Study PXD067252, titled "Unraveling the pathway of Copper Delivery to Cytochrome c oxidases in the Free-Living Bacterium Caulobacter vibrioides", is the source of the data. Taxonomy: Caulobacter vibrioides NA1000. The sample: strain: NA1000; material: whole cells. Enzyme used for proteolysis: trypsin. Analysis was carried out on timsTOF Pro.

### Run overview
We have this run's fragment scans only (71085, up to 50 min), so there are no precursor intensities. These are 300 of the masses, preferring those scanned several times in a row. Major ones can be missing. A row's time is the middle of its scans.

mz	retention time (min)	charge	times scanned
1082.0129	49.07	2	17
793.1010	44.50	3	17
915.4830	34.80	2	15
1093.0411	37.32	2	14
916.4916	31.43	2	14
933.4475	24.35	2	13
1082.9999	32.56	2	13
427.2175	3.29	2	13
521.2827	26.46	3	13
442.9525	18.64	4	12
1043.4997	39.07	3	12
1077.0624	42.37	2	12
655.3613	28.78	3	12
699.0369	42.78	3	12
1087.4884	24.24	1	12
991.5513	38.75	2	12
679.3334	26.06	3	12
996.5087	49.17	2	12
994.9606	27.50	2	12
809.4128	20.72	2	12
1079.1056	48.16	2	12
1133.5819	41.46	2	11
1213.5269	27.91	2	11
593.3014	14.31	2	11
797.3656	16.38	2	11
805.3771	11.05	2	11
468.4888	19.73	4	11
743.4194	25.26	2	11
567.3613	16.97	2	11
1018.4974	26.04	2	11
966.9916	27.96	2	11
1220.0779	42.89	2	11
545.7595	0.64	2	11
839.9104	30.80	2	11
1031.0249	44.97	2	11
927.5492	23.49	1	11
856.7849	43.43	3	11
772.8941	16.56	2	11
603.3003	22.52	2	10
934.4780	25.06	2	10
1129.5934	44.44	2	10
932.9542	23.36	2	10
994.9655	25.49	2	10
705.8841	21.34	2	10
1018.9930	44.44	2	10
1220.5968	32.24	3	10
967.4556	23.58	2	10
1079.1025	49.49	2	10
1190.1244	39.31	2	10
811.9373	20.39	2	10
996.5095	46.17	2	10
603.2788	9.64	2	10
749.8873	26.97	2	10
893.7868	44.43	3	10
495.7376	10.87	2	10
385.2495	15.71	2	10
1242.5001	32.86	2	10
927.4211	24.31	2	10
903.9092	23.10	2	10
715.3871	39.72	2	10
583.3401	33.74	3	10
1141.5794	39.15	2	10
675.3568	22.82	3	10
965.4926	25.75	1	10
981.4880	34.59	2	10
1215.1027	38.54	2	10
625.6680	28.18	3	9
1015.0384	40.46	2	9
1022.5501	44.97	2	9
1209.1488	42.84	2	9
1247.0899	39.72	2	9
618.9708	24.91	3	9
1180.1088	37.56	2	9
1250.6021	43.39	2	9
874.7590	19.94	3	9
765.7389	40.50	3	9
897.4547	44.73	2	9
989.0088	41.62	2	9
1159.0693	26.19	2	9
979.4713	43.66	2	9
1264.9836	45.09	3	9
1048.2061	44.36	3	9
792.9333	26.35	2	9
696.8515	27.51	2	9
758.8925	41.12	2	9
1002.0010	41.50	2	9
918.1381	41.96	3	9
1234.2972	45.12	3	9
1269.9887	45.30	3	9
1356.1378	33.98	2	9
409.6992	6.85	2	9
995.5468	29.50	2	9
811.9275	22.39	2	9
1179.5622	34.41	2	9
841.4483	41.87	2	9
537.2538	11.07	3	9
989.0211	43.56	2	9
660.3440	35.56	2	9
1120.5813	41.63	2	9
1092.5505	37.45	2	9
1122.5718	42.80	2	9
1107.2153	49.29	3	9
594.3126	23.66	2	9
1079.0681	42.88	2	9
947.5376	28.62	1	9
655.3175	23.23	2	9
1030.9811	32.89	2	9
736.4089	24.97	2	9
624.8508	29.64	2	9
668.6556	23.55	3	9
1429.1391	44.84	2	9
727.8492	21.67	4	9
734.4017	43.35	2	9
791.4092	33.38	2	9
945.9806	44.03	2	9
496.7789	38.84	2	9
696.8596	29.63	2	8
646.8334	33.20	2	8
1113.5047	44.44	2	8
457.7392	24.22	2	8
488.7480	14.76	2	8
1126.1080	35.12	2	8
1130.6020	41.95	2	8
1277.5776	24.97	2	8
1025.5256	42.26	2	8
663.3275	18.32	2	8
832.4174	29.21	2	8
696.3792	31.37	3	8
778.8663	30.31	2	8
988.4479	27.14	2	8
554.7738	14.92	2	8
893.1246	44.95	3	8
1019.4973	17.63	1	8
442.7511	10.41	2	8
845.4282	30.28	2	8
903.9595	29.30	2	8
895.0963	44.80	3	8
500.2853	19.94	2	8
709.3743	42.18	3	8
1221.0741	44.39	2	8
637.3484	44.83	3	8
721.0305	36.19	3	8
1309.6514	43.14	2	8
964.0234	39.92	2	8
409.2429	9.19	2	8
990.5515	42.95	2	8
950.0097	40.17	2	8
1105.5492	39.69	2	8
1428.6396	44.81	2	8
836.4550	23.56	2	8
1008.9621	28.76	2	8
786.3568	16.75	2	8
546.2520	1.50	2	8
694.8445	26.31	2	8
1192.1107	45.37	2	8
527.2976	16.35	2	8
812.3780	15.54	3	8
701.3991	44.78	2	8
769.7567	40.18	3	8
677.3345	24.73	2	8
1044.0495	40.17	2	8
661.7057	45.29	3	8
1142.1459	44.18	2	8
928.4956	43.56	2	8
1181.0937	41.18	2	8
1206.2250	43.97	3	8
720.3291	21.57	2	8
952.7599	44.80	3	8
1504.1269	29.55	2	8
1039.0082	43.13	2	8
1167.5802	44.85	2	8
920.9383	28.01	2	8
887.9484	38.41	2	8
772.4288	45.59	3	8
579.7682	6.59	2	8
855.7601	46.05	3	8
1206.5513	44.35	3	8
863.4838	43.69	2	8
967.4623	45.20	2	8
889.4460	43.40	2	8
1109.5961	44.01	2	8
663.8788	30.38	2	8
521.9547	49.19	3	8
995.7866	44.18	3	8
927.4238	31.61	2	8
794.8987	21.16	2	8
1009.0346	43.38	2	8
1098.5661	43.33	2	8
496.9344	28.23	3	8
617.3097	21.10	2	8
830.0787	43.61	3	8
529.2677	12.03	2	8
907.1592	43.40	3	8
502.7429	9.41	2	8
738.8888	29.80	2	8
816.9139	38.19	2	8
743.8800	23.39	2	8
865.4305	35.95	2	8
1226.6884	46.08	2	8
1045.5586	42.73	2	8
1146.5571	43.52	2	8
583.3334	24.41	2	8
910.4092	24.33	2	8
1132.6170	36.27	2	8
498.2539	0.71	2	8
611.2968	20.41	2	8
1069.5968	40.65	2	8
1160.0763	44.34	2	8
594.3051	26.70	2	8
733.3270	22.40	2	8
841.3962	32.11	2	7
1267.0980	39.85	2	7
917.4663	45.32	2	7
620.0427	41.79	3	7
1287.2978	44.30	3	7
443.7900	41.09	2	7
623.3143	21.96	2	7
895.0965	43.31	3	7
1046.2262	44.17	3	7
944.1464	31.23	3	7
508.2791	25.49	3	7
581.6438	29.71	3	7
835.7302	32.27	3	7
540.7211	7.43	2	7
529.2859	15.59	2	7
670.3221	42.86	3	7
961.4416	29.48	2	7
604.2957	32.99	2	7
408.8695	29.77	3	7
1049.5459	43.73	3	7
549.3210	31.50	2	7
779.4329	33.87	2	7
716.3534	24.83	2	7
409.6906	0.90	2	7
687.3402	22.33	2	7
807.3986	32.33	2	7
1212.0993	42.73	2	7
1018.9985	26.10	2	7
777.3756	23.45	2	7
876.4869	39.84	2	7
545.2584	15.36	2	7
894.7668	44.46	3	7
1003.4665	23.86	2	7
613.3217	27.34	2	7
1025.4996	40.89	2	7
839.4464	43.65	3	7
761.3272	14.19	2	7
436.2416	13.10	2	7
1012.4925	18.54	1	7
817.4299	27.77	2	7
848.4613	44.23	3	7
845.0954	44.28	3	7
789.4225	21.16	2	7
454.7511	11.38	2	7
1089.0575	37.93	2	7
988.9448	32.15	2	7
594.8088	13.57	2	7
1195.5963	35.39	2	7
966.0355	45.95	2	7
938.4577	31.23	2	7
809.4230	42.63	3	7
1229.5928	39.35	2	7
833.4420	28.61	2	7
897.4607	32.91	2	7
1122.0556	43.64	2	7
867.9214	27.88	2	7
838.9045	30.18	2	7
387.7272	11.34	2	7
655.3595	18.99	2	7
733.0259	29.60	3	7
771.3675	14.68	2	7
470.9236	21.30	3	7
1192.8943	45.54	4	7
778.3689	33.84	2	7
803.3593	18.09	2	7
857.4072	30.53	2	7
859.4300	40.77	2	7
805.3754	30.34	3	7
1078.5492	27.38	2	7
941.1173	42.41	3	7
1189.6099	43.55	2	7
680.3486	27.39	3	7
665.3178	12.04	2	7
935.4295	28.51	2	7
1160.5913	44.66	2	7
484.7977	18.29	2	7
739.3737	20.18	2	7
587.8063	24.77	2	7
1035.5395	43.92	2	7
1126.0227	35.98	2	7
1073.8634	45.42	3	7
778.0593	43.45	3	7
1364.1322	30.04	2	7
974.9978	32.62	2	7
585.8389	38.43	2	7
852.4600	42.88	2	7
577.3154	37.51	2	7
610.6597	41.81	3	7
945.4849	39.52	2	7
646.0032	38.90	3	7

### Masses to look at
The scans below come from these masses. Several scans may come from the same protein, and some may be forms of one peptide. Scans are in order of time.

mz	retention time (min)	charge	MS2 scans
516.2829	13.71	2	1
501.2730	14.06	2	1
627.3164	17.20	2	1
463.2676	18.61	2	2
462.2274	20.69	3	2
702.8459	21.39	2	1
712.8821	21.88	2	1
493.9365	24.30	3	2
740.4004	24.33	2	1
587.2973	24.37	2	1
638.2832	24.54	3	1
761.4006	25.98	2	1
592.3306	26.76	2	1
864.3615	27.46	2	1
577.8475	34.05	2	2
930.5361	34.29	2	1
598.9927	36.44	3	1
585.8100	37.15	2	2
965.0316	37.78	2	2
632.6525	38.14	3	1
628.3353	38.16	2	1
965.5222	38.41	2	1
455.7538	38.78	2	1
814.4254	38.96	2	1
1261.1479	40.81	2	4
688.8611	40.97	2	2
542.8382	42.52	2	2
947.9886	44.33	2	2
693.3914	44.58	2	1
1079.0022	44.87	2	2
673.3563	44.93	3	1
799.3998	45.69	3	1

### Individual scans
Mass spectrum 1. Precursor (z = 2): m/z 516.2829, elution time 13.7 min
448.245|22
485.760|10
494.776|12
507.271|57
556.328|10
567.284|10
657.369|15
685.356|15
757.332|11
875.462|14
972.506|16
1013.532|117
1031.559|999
Assignment: RGAGLETATR, probability 90%
What each peak is: y4 (448.245); y9 (875.462); b7 (685.356); b6-NH3 (567.284); a7 (657.369); precursor-H2O 2+ (507.271); precursor (1031.559)

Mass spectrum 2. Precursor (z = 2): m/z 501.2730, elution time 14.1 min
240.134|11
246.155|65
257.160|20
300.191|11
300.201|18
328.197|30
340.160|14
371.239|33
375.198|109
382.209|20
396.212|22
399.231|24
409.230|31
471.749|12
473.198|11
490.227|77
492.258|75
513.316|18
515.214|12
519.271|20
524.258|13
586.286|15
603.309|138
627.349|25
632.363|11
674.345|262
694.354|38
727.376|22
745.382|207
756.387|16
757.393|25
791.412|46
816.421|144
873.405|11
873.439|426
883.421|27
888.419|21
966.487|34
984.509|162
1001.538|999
Assignment: KGAAALDEAR, probability 99%
What each peak is: y2 (246.155); y3 (375.198); y4 (490.227); y5 (603.309); y6 (674.345); y7 (745.382); y8 (816.421); y9 (873.439); b3 (257.160); b4 (328.197); b5 (399.231); b7 (627.349); b8 (756.387); y4-NH3 (473.198); y5-NH3 (586.286); y7-H2O (727.376); b3-NH3 (240.134); b5-NH3 (382.209); a4 (300.201); a5 (371.239); precursor (1001.538)

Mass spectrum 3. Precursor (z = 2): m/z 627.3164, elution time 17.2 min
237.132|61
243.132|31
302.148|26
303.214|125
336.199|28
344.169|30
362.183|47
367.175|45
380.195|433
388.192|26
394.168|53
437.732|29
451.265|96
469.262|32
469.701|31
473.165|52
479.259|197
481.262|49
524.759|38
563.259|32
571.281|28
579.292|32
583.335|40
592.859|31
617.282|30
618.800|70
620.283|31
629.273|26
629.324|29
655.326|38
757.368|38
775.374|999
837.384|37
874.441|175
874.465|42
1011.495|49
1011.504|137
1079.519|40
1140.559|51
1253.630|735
Assignment: IEHVPMEDKR, probability 99%
What each peak is: y2 (303.214); y6 (775.374); y6 2+ (388.192); y7 (874.441); y7 2+ (437.732); y8 (1011.504); y9 (1140.559); b2 (243.132); b3 (380.195); b4 (479.259); b9 (1079.519); y6-H2O (757.368); b3-H2O (362.183); a4 (451.265); precursor-NH3 2+ (618.800); precursor (1253.630); internal HV (237.132)

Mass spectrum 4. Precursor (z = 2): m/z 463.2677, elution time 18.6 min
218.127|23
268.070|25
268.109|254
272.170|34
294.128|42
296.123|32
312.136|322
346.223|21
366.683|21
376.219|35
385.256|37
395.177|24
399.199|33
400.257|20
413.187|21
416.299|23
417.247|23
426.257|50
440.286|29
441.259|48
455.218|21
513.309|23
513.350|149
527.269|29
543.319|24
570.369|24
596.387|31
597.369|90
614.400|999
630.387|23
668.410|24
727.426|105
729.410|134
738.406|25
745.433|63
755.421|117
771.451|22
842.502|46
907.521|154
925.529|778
Assignment: VLNGGPNVR, probability 35%; alternatively VVANGRPGR, probability 15%; alternatively anything else, probability 50%
What each peak is for the first candidate: none made

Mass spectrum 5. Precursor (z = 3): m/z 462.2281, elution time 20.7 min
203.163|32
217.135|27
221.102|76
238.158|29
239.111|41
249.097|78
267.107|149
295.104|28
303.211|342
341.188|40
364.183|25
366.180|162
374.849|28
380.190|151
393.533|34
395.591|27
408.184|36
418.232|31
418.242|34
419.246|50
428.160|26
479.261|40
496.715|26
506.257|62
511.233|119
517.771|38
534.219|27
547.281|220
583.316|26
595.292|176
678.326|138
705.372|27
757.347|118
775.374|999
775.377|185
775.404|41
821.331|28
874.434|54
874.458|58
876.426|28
Compared with scan 3, the neutral mass is about 131.04 Da heavier. Recurring here: that scan's y2, y6 and y7. Moved by the same mass: scan 3's b3 to 511.233 (b4 here).
Assignment: MIEHVPMEDKR, probability 99%
What each peak is: y2 (303.211); y3 (418.242); y4 (547.281); y5 (678.326); y6 (775.377); y7 (874.434); y8 2+ (506.257); b4 (511.233); a2 (217.135); internal EHV (366.180); internal IEH (380.190); internal IEHV (479.261)

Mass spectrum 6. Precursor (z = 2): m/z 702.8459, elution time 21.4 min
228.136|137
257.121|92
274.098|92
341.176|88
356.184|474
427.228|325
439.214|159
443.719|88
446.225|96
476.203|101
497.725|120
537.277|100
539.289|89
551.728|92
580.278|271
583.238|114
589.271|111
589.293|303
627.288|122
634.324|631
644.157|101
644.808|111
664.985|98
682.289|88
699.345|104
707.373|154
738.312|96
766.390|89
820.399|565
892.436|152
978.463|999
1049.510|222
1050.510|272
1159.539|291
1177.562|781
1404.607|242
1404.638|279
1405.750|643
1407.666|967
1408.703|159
Assignment: VQQASADAPNTFR, probability 99%
What each peak is: y4 (537.277); y5 (634.324); y7 (820.399); y8 2+ (446.225); y9 (978.463); y10 (1049.510); y11 (1177.562); y11 2+ (589.293); b2 (228.136); b4 (427.228); y11-H2O (1159.539); y11-H2O 2+ (580.278); y12-NH3 2+ (644.808); y10 M+1 (1050.510)

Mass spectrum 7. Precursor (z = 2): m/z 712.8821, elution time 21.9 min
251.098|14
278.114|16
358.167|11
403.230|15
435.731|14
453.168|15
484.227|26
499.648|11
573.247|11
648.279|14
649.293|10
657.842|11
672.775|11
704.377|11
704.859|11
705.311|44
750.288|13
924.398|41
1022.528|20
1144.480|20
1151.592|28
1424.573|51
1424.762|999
Assignment: VLNGGPNVRDEVR, probability 55%; alternatively anything else, probability 45%
What each peak is: y3 (403.230); b10 (1022.528); b11 (1151.592); y7-NH3 2+ (435.731); precursor-NH3 2+ (704.377); precursor (1424.762)

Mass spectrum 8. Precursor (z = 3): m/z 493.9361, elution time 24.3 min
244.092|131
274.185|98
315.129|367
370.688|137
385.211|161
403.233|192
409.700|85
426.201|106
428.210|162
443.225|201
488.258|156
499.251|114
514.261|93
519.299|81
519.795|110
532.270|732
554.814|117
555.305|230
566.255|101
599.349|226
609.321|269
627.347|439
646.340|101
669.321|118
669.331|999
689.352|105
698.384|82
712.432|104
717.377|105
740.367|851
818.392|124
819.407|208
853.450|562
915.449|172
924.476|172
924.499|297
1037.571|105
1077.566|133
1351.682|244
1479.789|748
Assignment: KNEALAIAHEEVR, probability 99%
What each peak is: y2 (274.185); y3 (403.233); y4 (532.270); y5 (669.331); y6 (740.367); y6 2+ (370.688); y7 (853.450); y8 (924.499); y9 (1037.571); y9 2+ (519.299); y10 2+ (554.814); y12 (1351.682); b4 (443.225); b6 (627.347); b10 (1077.566); y4-H2O (514.261); b4-NH3 (426.201); a6 (599.349); precursor-NH3 3+ (488.258); precursor (1479.789); internal NE (244.092); internal NEA (315.129); internal EALA (385.211)

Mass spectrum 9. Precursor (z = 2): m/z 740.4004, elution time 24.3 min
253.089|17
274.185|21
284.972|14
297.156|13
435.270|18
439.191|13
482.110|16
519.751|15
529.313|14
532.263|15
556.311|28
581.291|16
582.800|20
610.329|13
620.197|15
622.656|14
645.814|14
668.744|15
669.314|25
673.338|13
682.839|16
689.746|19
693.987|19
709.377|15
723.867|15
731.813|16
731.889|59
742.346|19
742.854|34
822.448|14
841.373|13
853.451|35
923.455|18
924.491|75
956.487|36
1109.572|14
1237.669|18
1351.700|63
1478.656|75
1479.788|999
Same neutral mass as scan 8, at another charge and at about the same time. The peaks in common include scan 8's y2, y4, y7, y8 and y12.
Assignment: KNEALAIAHEEVR, probability 99%
What each peak is: y2 (274.185); y4 (532.263); y7 (853.451); y8 (924.491); y11 (1237.669); y12 (1351.700); b5 (556.311); b6-NH3 (610.329); precursor-NH3 2+ (731.889); precursor (1479.788)

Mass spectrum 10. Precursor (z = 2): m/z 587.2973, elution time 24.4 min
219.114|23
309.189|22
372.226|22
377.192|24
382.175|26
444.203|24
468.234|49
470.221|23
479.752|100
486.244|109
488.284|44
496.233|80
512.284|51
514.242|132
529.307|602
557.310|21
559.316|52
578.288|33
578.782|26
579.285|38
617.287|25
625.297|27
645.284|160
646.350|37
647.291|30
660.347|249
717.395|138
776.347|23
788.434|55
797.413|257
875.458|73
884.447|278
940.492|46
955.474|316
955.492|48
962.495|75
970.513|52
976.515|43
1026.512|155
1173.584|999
Assignment: FAASHMPGSLR, probability 99%
What each peak is: y5 (529.307); y6 (660.347); y7 (797.413); y8 (884.447); y9 (955.474); y10 (1026.512); b2 (219.114); b5 (514.242); b6 (645.284); y5-NH3 (512.284); b5-H2O (496.233); a5 (486.244); a6 (617.287); precursor-H2O 2+ (578.288); precursor-NH3 2+ (578.782); precursor (1173.584)

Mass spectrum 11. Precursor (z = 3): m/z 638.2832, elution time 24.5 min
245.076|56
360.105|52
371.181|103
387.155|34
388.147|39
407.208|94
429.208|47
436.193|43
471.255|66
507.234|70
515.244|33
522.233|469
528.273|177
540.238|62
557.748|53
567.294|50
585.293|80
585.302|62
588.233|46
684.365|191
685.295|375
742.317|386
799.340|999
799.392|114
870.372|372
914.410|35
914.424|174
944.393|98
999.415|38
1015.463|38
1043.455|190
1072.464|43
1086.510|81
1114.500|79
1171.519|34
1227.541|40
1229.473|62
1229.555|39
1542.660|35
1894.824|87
Assignment: GKADGVGVDDEAGGYDMTR, probability 99%
What each peak is: y3 (407.208); y4 (522.233); y5 (685.295); y6 (742.317); y7 (799.340); y8 (870.372); y9 (999.415); y11 (1229.473); b5 (429.208); b6 (528.273); b7 (585.302); b8 (684.365); b9 (799.392); b10 (914.424); b11 (1043.455); b12 (1114.500); b12 2+ (557.748); b13 (1171.519); b7-H2O (567.294); a11 (1015.463); a12 (1086.510); internal DE (245.076); internal DDE (360.105)

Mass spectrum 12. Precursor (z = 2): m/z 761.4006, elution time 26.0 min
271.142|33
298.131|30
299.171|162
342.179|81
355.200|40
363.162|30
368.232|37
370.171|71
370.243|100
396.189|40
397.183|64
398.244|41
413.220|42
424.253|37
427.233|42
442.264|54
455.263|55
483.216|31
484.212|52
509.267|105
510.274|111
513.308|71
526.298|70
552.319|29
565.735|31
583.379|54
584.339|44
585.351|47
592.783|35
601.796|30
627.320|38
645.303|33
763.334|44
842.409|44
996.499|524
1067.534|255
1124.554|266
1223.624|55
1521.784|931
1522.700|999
Assignment: no peptide assigned

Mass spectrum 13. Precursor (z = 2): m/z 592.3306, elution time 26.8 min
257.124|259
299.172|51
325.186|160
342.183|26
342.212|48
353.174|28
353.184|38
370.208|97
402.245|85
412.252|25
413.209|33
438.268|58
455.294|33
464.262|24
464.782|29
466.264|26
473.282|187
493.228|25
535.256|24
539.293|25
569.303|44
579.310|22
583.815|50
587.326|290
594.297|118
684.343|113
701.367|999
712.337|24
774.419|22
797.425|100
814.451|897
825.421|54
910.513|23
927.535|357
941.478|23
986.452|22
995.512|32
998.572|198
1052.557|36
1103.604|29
Assignment: ANALLNNAGVAR, probability 99%
What each peak is: y4 (402.245); y5 (473.282); y6 (587.326); y7 (701.367); y8 (814.451); y9 (927.535); y10 (998.572); b3 (257.124); b4 (370.208); y7-NH3 (684.343); y8-NH3 (797.425); y9-NH3 (910.513); b4-NH3 (353.184); b5-NH3 (466.264); a4 (342.212); precursor-NH3 2+ (583.815); internal NAL (299.172); internal NALL (412.252)

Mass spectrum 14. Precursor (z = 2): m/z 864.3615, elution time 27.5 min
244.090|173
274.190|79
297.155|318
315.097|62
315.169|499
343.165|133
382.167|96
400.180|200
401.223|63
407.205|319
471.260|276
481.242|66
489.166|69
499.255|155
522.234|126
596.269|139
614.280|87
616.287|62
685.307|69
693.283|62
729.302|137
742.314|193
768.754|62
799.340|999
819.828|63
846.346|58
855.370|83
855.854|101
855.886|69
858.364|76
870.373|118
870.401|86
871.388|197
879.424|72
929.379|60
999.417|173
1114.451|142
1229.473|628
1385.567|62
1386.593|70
Relative to scan 11, the neutral mass is about 185.12 Da lighter. Recurring here: that scan's y3, y4, y5, y6, y7, y8, y9 and y11. Shifted by that mass: scan 11's b5 to 244.090 (b3 here), b7 to 400.180 (b5 here), b8 to 499.255 (b6 here), b9 to 614.280 (b7 here), b10 to 729.302 (b8 here).
Assignment: ADGVGVDDEAGGYDMTR, probability 99%
What each peak is: y3 (407.205); y4 (522.234); y5 (685.307); y6 (742.314); y7 (799.340); y8 (870.373); y9 (999.417); y10 (1114.451); y11 (1229.473); y13 (1385.567); y13 2+ (693.283); b3 (244.090); b4 (343.165); b5 (400.180); b6 (499.255); b7 (614.280); b8 (729.302); b9 (858.364); b10 (929.379); y16-H2O 2+ (819.828); b5-H2O (382.167); b6-H2O (481.242); b7-H2O (596.269); a4 (315.169); precursor-H2O 2+ (855.370); precursor-NH3 2+ (855.854)

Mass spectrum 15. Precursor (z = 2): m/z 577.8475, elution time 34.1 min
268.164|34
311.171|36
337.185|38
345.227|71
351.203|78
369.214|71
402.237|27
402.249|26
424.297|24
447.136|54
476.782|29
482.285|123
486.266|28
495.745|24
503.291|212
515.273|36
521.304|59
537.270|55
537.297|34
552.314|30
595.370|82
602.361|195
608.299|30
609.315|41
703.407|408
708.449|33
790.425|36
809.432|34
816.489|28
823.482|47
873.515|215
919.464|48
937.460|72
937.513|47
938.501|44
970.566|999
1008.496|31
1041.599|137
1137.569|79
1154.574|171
Assignment: unidentified

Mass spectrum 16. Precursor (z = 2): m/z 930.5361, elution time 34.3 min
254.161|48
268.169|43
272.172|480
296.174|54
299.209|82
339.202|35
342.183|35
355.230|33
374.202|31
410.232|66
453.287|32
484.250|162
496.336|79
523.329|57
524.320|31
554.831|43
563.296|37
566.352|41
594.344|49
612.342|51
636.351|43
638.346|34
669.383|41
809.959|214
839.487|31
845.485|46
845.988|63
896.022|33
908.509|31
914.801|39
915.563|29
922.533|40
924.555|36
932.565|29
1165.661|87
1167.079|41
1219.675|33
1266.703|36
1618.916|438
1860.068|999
Assignment: AVAPALATGNAVVLKPDPR, probability 99%
What each peak is: y2 (272.172); y4 (484.250); y5 (612.342); y10 2+ (554.831); y11 (1165.661); y12 (1266.703); y13 2+ (669.383); y16 (1618.916); y16 2+ (809.959); y17 2+ (845.485); b4 (339.202); b5 (410.232); b6 (523.329); y2-H2O (254.161); y5-H2O (594.344); precursor (1860.068); y17 2+ M+1 (845.988)

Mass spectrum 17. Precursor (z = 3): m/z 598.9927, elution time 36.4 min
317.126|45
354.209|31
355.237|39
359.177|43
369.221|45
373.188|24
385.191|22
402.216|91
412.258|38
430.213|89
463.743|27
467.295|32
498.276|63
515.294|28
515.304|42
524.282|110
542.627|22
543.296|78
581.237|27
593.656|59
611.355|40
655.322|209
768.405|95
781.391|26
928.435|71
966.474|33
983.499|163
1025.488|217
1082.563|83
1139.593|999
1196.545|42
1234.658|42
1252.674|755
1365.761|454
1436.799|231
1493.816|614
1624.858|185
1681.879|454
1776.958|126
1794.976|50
Assignment: LGMGALLGVGQGSERPPR, probability 99%
What each peak is: y3 (369.221); y8 2+ (463.743); y9 (983.499); y10 (1082.563); y11 (1139.593); y12 (1252.674); y13 (1365.761); y14 (1436.799); y15 (1493.816); y16 (1624.858); y17 (1681.879); b4 (359.177); b5 (430.213); b6 (543.296); y7-NH3 (781.391); y9-NH3 (966.474); y12-H2O (1234.658); a5 (402.216); a6 (515.304); internal GMGA (317.126); internal MGAL (373.188)

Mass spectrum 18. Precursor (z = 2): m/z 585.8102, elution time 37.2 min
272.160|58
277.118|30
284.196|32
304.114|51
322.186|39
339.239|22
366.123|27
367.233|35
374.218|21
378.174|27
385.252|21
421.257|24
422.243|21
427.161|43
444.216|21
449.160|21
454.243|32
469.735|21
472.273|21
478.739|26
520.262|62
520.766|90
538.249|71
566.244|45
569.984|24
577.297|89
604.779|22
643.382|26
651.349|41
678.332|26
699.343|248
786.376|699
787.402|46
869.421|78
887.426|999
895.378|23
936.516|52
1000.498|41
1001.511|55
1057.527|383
Assignment: unassigned

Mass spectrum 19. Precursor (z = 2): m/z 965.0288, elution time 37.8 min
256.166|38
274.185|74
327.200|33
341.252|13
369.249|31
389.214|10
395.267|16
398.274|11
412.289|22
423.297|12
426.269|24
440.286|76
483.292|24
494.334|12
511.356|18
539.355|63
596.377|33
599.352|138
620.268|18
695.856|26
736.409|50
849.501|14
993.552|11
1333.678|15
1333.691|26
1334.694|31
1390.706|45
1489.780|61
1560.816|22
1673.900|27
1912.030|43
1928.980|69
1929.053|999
Assignment: AALLAVGPENGSIHPLDVR, probability 99%
What each peak is: y2 (274.185); y3 (389.214); y5 (599.352); y6 (736.409); y7 (849.501); y12 (1333.691); y13 (1390.706); y13 2+ (695.856); y14 (1489.780); y15 (1560.816); y16 (1673.900); b3 (256.166); b4 (369.249); b5 (440.286); b6 (539.355); b7 (596.377); a4 (341.252); a5 (412.289); precursor (1929.053); y12 M+1 (1334.694)

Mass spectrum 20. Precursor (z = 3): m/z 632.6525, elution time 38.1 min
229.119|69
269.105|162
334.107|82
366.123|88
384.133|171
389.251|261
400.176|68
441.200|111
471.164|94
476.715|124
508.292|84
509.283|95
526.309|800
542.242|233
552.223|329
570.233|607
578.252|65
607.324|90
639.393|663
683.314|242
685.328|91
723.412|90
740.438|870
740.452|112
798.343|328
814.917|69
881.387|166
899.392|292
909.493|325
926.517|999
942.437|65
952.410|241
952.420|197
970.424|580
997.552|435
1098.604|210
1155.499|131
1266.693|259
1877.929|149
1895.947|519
Assignment: HMDSVIDTAWTIHTLR, probability 99%
What each peak is: y3 (389.251); y4 (526.309); y5 (639.393); y6 (740.438); y7 (926.517); y8 (997.552); y9 (1098.604); y10 2+ (607.324); b2 (269.105); b3 (384.133); b4 (471.164); b5 (570.233); b6 (683.314); b7 (798.343); b8 (899.392); b9 (970.424); y4-H2O (508.292); y4-NH3 (509.283); y6-NH3 (723.412); y7-NH3 (909.493); b3-H2O (366.123); b5-H2O (552.223); b8-H2O (881.387); b9-H2O (952.420); b9-H2O 2+ (476.715); a9 (942.437); precursor (1895.947); internal ID (229.119); internal MDS (334.107)

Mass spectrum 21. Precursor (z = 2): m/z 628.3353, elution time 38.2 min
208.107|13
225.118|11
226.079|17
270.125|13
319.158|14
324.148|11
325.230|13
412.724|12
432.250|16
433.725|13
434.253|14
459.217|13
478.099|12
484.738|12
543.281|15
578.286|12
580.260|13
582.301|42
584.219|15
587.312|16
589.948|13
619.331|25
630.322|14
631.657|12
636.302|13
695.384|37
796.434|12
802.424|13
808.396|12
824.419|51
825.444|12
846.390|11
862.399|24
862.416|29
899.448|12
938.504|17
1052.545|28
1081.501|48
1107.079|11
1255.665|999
Assignment: RPEAGAIELDGK, probability 85%; alternatively anything else, probability 15%
What each peak is: y3 (319.158); y4 (432.250); y8 (802.424); b6 (582.301); b7 (695.384); b8 (824.419); b8 2+ (412.724); b10 (1052.545); y5-H2O (543.281); a8 (796.434); precursor-H2O 2+ (619.331); precursor (1255.665)

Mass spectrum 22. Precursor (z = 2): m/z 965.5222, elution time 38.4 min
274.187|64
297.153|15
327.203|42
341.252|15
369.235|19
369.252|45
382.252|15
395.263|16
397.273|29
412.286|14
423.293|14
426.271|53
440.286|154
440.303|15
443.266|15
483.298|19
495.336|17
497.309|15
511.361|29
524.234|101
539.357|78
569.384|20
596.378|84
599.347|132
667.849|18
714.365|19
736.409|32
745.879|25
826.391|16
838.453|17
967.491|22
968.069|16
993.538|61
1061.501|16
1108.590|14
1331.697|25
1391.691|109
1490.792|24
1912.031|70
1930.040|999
Relative to scan 19, the neutral mass is about 0.99 Da heavier. The peaks in common include scan 19's b4, b5, b6, b7, y2, y5 and y6. Moved by the same mass: scan 19's y13 to 1391.691.
Assignment: AALLAVGPEN(+0.98)GSIHPLDVR, probability 95%
What each peak is: y2 (274.187); y5 (599.347); y6 (736.409); y9 (993.538); y10 (1108.590); y12 2+ (667.849); y13 (1391.691); y14 2+ (745.879); b4 (369.252); b5 (440.286); b6 (539.357); b7 (596.378); b14 (1331.697); a4 (341.252); a6 (511.361); precursor (1930.040)

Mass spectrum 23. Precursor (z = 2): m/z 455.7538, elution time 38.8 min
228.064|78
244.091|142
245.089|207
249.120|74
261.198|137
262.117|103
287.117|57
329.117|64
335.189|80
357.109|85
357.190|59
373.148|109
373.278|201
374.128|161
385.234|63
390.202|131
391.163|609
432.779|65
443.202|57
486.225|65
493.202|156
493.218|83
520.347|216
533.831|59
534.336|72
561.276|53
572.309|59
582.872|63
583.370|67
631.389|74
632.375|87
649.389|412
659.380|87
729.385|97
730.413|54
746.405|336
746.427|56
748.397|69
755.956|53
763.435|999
Assignment: FNEFLLK, probability 95%
What each peak is: y3 (373.278); y4 (520.347); y5 (649.389); y6 (763.435); b2 (262.117); b3 (391.163); y5-H2O (631.389); y6-NH3 (746.405); b2-NH3 (245.089); b3-H2O (373.148); b3-NH3 (374.128); internal NE (244.091); internal EFL (390.202)

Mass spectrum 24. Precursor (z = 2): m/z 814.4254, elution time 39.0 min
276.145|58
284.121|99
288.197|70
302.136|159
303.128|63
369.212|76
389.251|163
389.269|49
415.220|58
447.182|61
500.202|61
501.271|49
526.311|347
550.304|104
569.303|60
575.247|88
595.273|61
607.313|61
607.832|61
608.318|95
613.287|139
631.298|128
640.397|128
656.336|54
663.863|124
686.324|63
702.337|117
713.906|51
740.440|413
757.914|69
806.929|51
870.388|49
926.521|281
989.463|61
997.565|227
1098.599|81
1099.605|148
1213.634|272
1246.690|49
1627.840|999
Relative to scan 20, this peptide measures about 268.10 Da lighter. Shared peaks include that scan's y3, y4, y6, y7, y8, y9 and y10 2+. Moved by the same mass: that scan's b5 to 302.136 (b3 here), b6 to 415.220 (b4 here), b8 to 631.298 (b6 here), b9 to 702.337 (b7 here).
Assignment: DSVIDTAWTIHTLR, probability 99%
What each peak is: y3 (389.251); y4 (526.311); y6 (740.440); y7 (926.521); y8 (997.565); y9 (1098.599); y10 (1213.634); y10 2+ (607.313); y11 2+ (663.863); b3 (302.136); b4 (415.220); b6 (631.298); b7 (702.337); b9 (989.463); b3-H2O (284.121); b6-H2O (613.287); b8-H2O (870.388); precursor (1627.840)

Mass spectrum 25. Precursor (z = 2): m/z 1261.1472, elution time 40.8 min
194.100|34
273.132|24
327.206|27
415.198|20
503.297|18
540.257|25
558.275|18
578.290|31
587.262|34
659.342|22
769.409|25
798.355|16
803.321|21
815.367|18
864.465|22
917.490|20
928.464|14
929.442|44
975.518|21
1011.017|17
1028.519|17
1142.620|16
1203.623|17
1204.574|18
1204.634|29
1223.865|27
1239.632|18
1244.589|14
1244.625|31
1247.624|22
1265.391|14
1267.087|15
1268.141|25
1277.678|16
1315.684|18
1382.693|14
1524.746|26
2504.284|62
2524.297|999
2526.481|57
Assignment: DHYGLTQLVLHPETPGFNVVER, probability 60%; alternatively anything else, probability 40%
What each peak is: y8 (917.490); y11 (1244.625); y21 2+ (1203.623); b7 (815.367); b8 (928.464); b11 (1277.678); b7-NH3 (798.355)

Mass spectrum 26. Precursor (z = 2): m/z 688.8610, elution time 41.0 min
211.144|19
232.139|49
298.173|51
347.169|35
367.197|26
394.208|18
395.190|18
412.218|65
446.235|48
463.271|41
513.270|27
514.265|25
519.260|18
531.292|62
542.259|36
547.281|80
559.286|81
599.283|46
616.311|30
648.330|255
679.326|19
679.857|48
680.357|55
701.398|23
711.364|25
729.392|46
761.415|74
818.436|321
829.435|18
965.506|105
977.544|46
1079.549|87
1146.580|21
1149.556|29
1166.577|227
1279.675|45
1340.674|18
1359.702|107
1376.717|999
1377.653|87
Assignment: PLSNFGITTVDGR, probability 99%
What each peak is: y2 (232.139); y3 (347.169); y4 (446.235); y5 (547.281); y6 (648.330); y7 (761.415); y8 (818.436); y9 (965.506); y10 (1079.549); y11 (1166.577); y12 (1279.675); b2 (211.144); b3 (298.173); b4 (412.218); b5 (559.286); b6 (616.311); b7 (729.392); y11-NH3 (1149.556); b4-H2O (394.208); b4-NH3 (395.190); b5-NH3 (542.259); b6-NH3 (599.283); a5 (531.292); a7 (701.398); precursor-H2O 2+ (679.857); precursor-NH3 2+ (680.357); precursor (1376.717)

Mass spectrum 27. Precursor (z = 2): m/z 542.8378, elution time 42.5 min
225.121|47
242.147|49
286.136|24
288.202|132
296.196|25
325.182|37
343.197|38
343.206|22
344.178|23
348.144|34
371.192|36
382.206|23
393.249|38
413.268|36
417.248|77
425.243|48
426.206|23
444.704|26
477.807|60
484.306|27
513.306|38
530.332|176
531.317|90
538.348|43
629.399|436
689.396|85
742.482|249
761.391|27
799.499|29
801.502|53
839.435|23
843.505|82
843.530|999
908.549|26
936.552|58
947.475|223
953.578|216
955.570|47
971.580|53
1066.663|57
Assignment: LQTLVIELR, probability 99%
What each peak is: y2 (288.202); y3 (417.248); y4 (530.332); y5 (629.399); y6 (742.482); y7 (843.530); y8 (971.580); b2 (242.147); b3 (343.197); y4-NH3 (513.306); y7-H2O 2+ (413.268); y8-H2O (953.578); b2-NH3 (225.121); b3-H2O (325.182)

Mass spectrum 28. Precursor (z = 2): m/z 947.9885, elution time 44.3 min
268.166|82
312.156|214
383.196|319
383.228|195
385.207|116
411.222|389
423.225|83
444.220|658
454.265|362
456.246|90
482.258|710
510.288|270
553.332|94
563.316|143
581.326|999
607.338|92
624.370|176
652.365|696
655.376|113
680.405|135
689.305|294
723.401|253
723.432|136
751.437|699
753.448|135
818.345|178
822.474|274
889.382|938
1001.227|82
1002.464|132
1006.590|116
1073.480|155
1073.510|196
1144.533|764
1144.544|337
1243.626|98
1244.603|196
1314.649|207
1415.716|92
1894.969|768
Assignment: APVDVVAVAALAENMPDGR, probability 99%
What each peak is: y4 (444.220); y6 (689.305); y7 (818.345); y8 (889.382); y9 (1002.464); y10 (1073.510); y11 (1144.544); y12 (1243.626); y13 (1314.649); b3 (268.166); b4 (383.196); b5 (482.258); b6 (581.326); b7 (652.365); b8 (751.437); b9 (822.474); b11 (1006.590); b6-H2O (563.316); a5 (454.265); a6 (553.332); a7 (624.370); precursor (1894.969); internal PVD (312.156); internal DVVA (385.207); internal PVDV (411.222)

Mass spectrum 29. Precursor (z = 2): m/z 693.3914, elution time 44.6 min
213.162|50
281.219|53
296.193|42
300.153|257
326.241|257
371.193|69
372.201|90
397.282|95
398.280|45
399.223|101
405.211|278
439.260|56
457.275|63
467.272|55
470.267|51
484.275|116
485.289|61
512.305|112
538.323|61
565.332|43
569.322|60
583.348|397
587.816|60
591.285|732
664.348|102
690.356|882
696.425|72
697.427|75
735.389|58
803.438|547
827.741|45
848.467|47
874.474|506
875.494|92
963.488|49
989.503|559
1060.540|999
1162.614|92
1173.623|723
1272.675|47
Assignment: LVLADALVWTER, probability 99%
What each peak is: y3 (405.211); y4 (591.285); y5 (690.356); y6 (803.438); y7 (874.474); y8 (989.503); y9 (1060.540); y10 (1173.623); y11 (1272.675); b2 (213.162); b3 (326.241); b4 (397.282); b5 (512.305); b6 (583.348); b7 (696.425); b6-H2O (565.332); internal LAD (300.153); internal LADA (371.193); internal VLAD (399.223)

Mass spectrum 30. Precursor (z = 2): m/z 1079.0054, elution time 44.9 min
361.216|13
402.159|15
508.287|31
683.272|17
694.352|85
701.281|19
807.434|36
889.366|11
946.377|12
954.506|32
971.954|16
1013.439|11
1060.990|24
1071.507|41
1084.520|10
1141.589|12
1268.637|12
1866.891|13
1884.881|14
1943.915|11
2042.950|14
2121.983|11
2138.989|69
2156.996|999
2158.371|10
Assignment: NTGEGGGGASTGAWFIGEFVSR, probability 99%
What each peak is: y3 (361.216); y4 (508.287); y6 (694.352); y7 (807.434); y8 (954.506); y11 (1268.637); y19 (1884.881); y21 (2042.950); b4 (402.159); b9 (701.281); b11 (889.366); b12 (946.377); y19-H2O (1866.891); b9-H2O (683.272); precursor (2156.996)

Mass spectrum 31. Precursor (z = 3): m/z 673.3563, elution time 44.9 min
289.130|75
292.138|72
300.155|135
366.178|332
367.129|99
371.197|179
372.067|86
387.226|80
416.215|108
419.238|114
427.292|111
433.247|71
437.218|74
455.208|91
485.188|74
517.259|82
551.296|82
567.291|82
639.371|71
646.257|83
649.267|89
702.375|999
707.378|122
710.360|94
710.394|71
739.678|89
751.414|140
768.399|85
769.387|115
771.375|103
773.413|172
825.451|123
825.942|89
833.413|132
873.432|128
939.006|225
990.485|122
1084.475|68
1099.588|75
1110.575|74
Assignment: AADLLVEHAPDLAPWIMR, probability 90%
What each peak is: y3 (419.238); y5 (702.375); y6 (773.413); b4 (371.197); b14 2+ (707.378); y2-NH3 (289.130); b8-H2O 2+ (416.215); internal ADL (300.155); internal VEH (366.178)

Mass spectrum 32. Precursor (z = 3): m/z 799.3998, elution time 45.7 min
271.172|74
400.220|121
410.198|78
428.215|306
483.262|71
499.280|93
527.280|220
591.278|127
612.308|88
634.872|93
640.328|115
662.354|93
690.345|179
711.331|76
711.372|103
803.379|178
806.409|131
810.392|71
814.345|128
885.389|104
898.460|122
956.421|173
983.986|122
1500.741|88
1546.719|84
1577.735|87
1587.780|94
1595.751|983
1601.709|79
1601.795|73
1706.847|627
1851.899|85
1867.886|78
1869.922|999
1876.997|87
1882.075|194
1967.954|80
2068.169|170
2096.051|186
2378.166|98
Assignment: AGGLEVYPVEDAAQVVWEAAHGK, probability 60%; alternatively anything else, probability 40%
What each peak is: y5 (483.262); y6 (612.308); y16 (1706.847); y17 (1869.922); b5 (428.215); b6 (527.280); b7 (690.345); y17-H2O (1851.899); b5-H2O (410.198); b19-NH3 (1967.954); a5 (400.220); a7 (662.354)

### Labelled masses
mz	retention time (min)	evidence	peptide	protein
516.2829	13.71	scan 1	RGAGLETATR	pepA
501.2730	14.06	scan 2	KGAAALDEAR	nepR
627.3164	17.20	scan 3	IEHVPMEDKR	nepR
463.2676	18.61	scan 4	VLNGGPNVR (only a guess)	SalR-family ligand-binding transcriptional regulator (A0A0H3C973), if the peptide is right
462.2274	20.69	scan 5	MIEHVPMEDKR	nepR
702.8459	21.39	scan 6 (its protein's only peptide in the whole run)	VQQASADAPNTFR	2-keto-4-pentenoate hydratase family protein (A0A0H3C8F6) (rests on one peptide)
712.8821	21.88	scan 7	VLNGGPNVRDEVR (uncertain)	SalR-family ligand-binding transcriptional regulator (A0A0H3C973), if the peptide is right
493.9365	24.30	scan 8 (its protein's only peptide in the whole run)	KNEALAIAHEEVR	Two-component sensor histidine kinase (A0A0H3C5Y9) (rests on one peptide)
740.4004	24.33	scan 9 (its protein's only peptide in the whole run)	KNEALAIAHEEVR	Two-component sensor histidine kinase (A0A0H3C5Y9) (rests on one peptide)
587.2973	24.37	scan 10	FAASHMPGSLR	SDR family dehydrogenase, group 9 (A0A0H3CC91)
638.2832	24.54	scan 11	GKADGVGVDDEAGGYDMTR	SalR-family ligand-binding transcriptional regulator (A0A0H3C973)
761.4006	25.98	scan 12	unassigned	-
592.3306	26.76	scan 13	ANALLNNAGVAR	SDR family dehydrogenase, group 9 (A0A0H3CC91)
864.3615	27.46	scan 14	ADGVGVDDEAGGYDMTR	SalR-family ligand-binding transcriptional regulator (A0A0H3C973)
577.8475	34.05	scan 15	unassigned	-
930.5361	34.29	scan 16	AVAPALATGNAVVLKPDPR	NAD-dependent benzaldehyde dehydrogenase II (A0A0H3C9W2)
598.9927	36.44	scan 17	LGMGALLGVGQGSERPPR	pepA
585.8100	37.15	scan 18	unassigned	-
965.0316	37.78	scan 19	AALLAVGPENGSIHPLDVR	SDR family dehydrogenase, group 9 (A0A0H3CC91)
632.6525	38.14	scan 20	HMDSVIDTAWTIHTLR	DUF2170 domain-containing protein (A0A0H3C934)
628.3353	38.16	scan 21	RPEAGAIELDGK	Organic solvent resistance transport system ATP-binding protein (A0A0H3CG33)
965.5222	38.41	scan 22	AALLAVGPEN(+0.98)GSIHPLDVR	SDR family dehydrogenase, group 9 (A0A0H3CC91)
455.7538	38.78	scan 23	FNEFLLK	DUF2170 domain-containing protein (A0A0H3C934)
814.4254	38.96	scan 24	DSVIDTAWTIHTLR	DUF2170 domain-containing protein (A0A0H3C934)
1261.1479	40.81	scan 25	DHYGLTQLVLHPETPGFNVVER (uncertain)	aspS, if the peptide is right
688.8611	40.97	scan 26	PLSNFGITTVDGR	DUF2170 domain-containing protein (A0A0H3C934)
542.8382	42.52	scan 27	LQTLVIELR	DUF2170 domain-containing protein (A0A0H3C934)
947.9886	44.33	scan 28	APVDVVAVAALAENMPDGR	pepA
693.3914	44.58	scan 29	LVLADALVWTER	pepA
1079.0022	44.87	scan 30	NTGEGGGGASTGAWFIGEFVSR	pepA
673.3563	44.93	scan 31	AADLLVEHAPDLAPWIMR	NAD-dependent benzaldehyde dehydrogenase II (A0A0H3C9W2)
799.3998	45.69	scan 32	AGGLEVYPVEDAAQVVWEAAHGK (uncertain)	SDR family dehydrogenase, group 9 (A0A0H3CC91), if the peptide is right

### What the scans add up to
- Scans 1, 17, 28, 29 and 30: 5 peptides of Probable cytosol aminopeptidase (pepA, A0A0H3C759). These scans cover residues 72-81, 255-272, 336-354, 381-392 and 464-485 of its 537 residues.
- Scans 2, 3 and 5: 3 peptides of Anti-sigma factor NepR (nepR, A0A0H3CFC9). These scans cover residues 1-21 of its 61 residues.
- Scans 10, 13, 19 and 22: 3 peptides of SDR family dehydrogenase, group 9 (CCNA_03061, A0A0H3CC91). These scans cover residues 54-72, 92-103 and 254-264 of its 273 residues. Scan 32 may belong here too.
- Scans 11 and 14: 2 peptides of SalR-family ligand-binding transcriptional regulator (CCNA_01829, A0A0H3C973). These scans cover residues 163-181 of its 348 residues. Scans 4 and 7 may belong here too.
- Scans 16 and 31: 2 peptides of NAD-dependent benzaldehyde dehydrogenase II (CCNA_02480, A0A0H3C9W2). These scans cover residues 79-96 and 165-183 of its 487 residues.
- Scans 20, 23, 24, 26 and 27: 5 peptides of DUF2170 domain-containing protein (CCNA_02448, A0A0H3C934). These scans cover residues 71-86, 151-157, 163-175 and 190-198 of its 223 residues.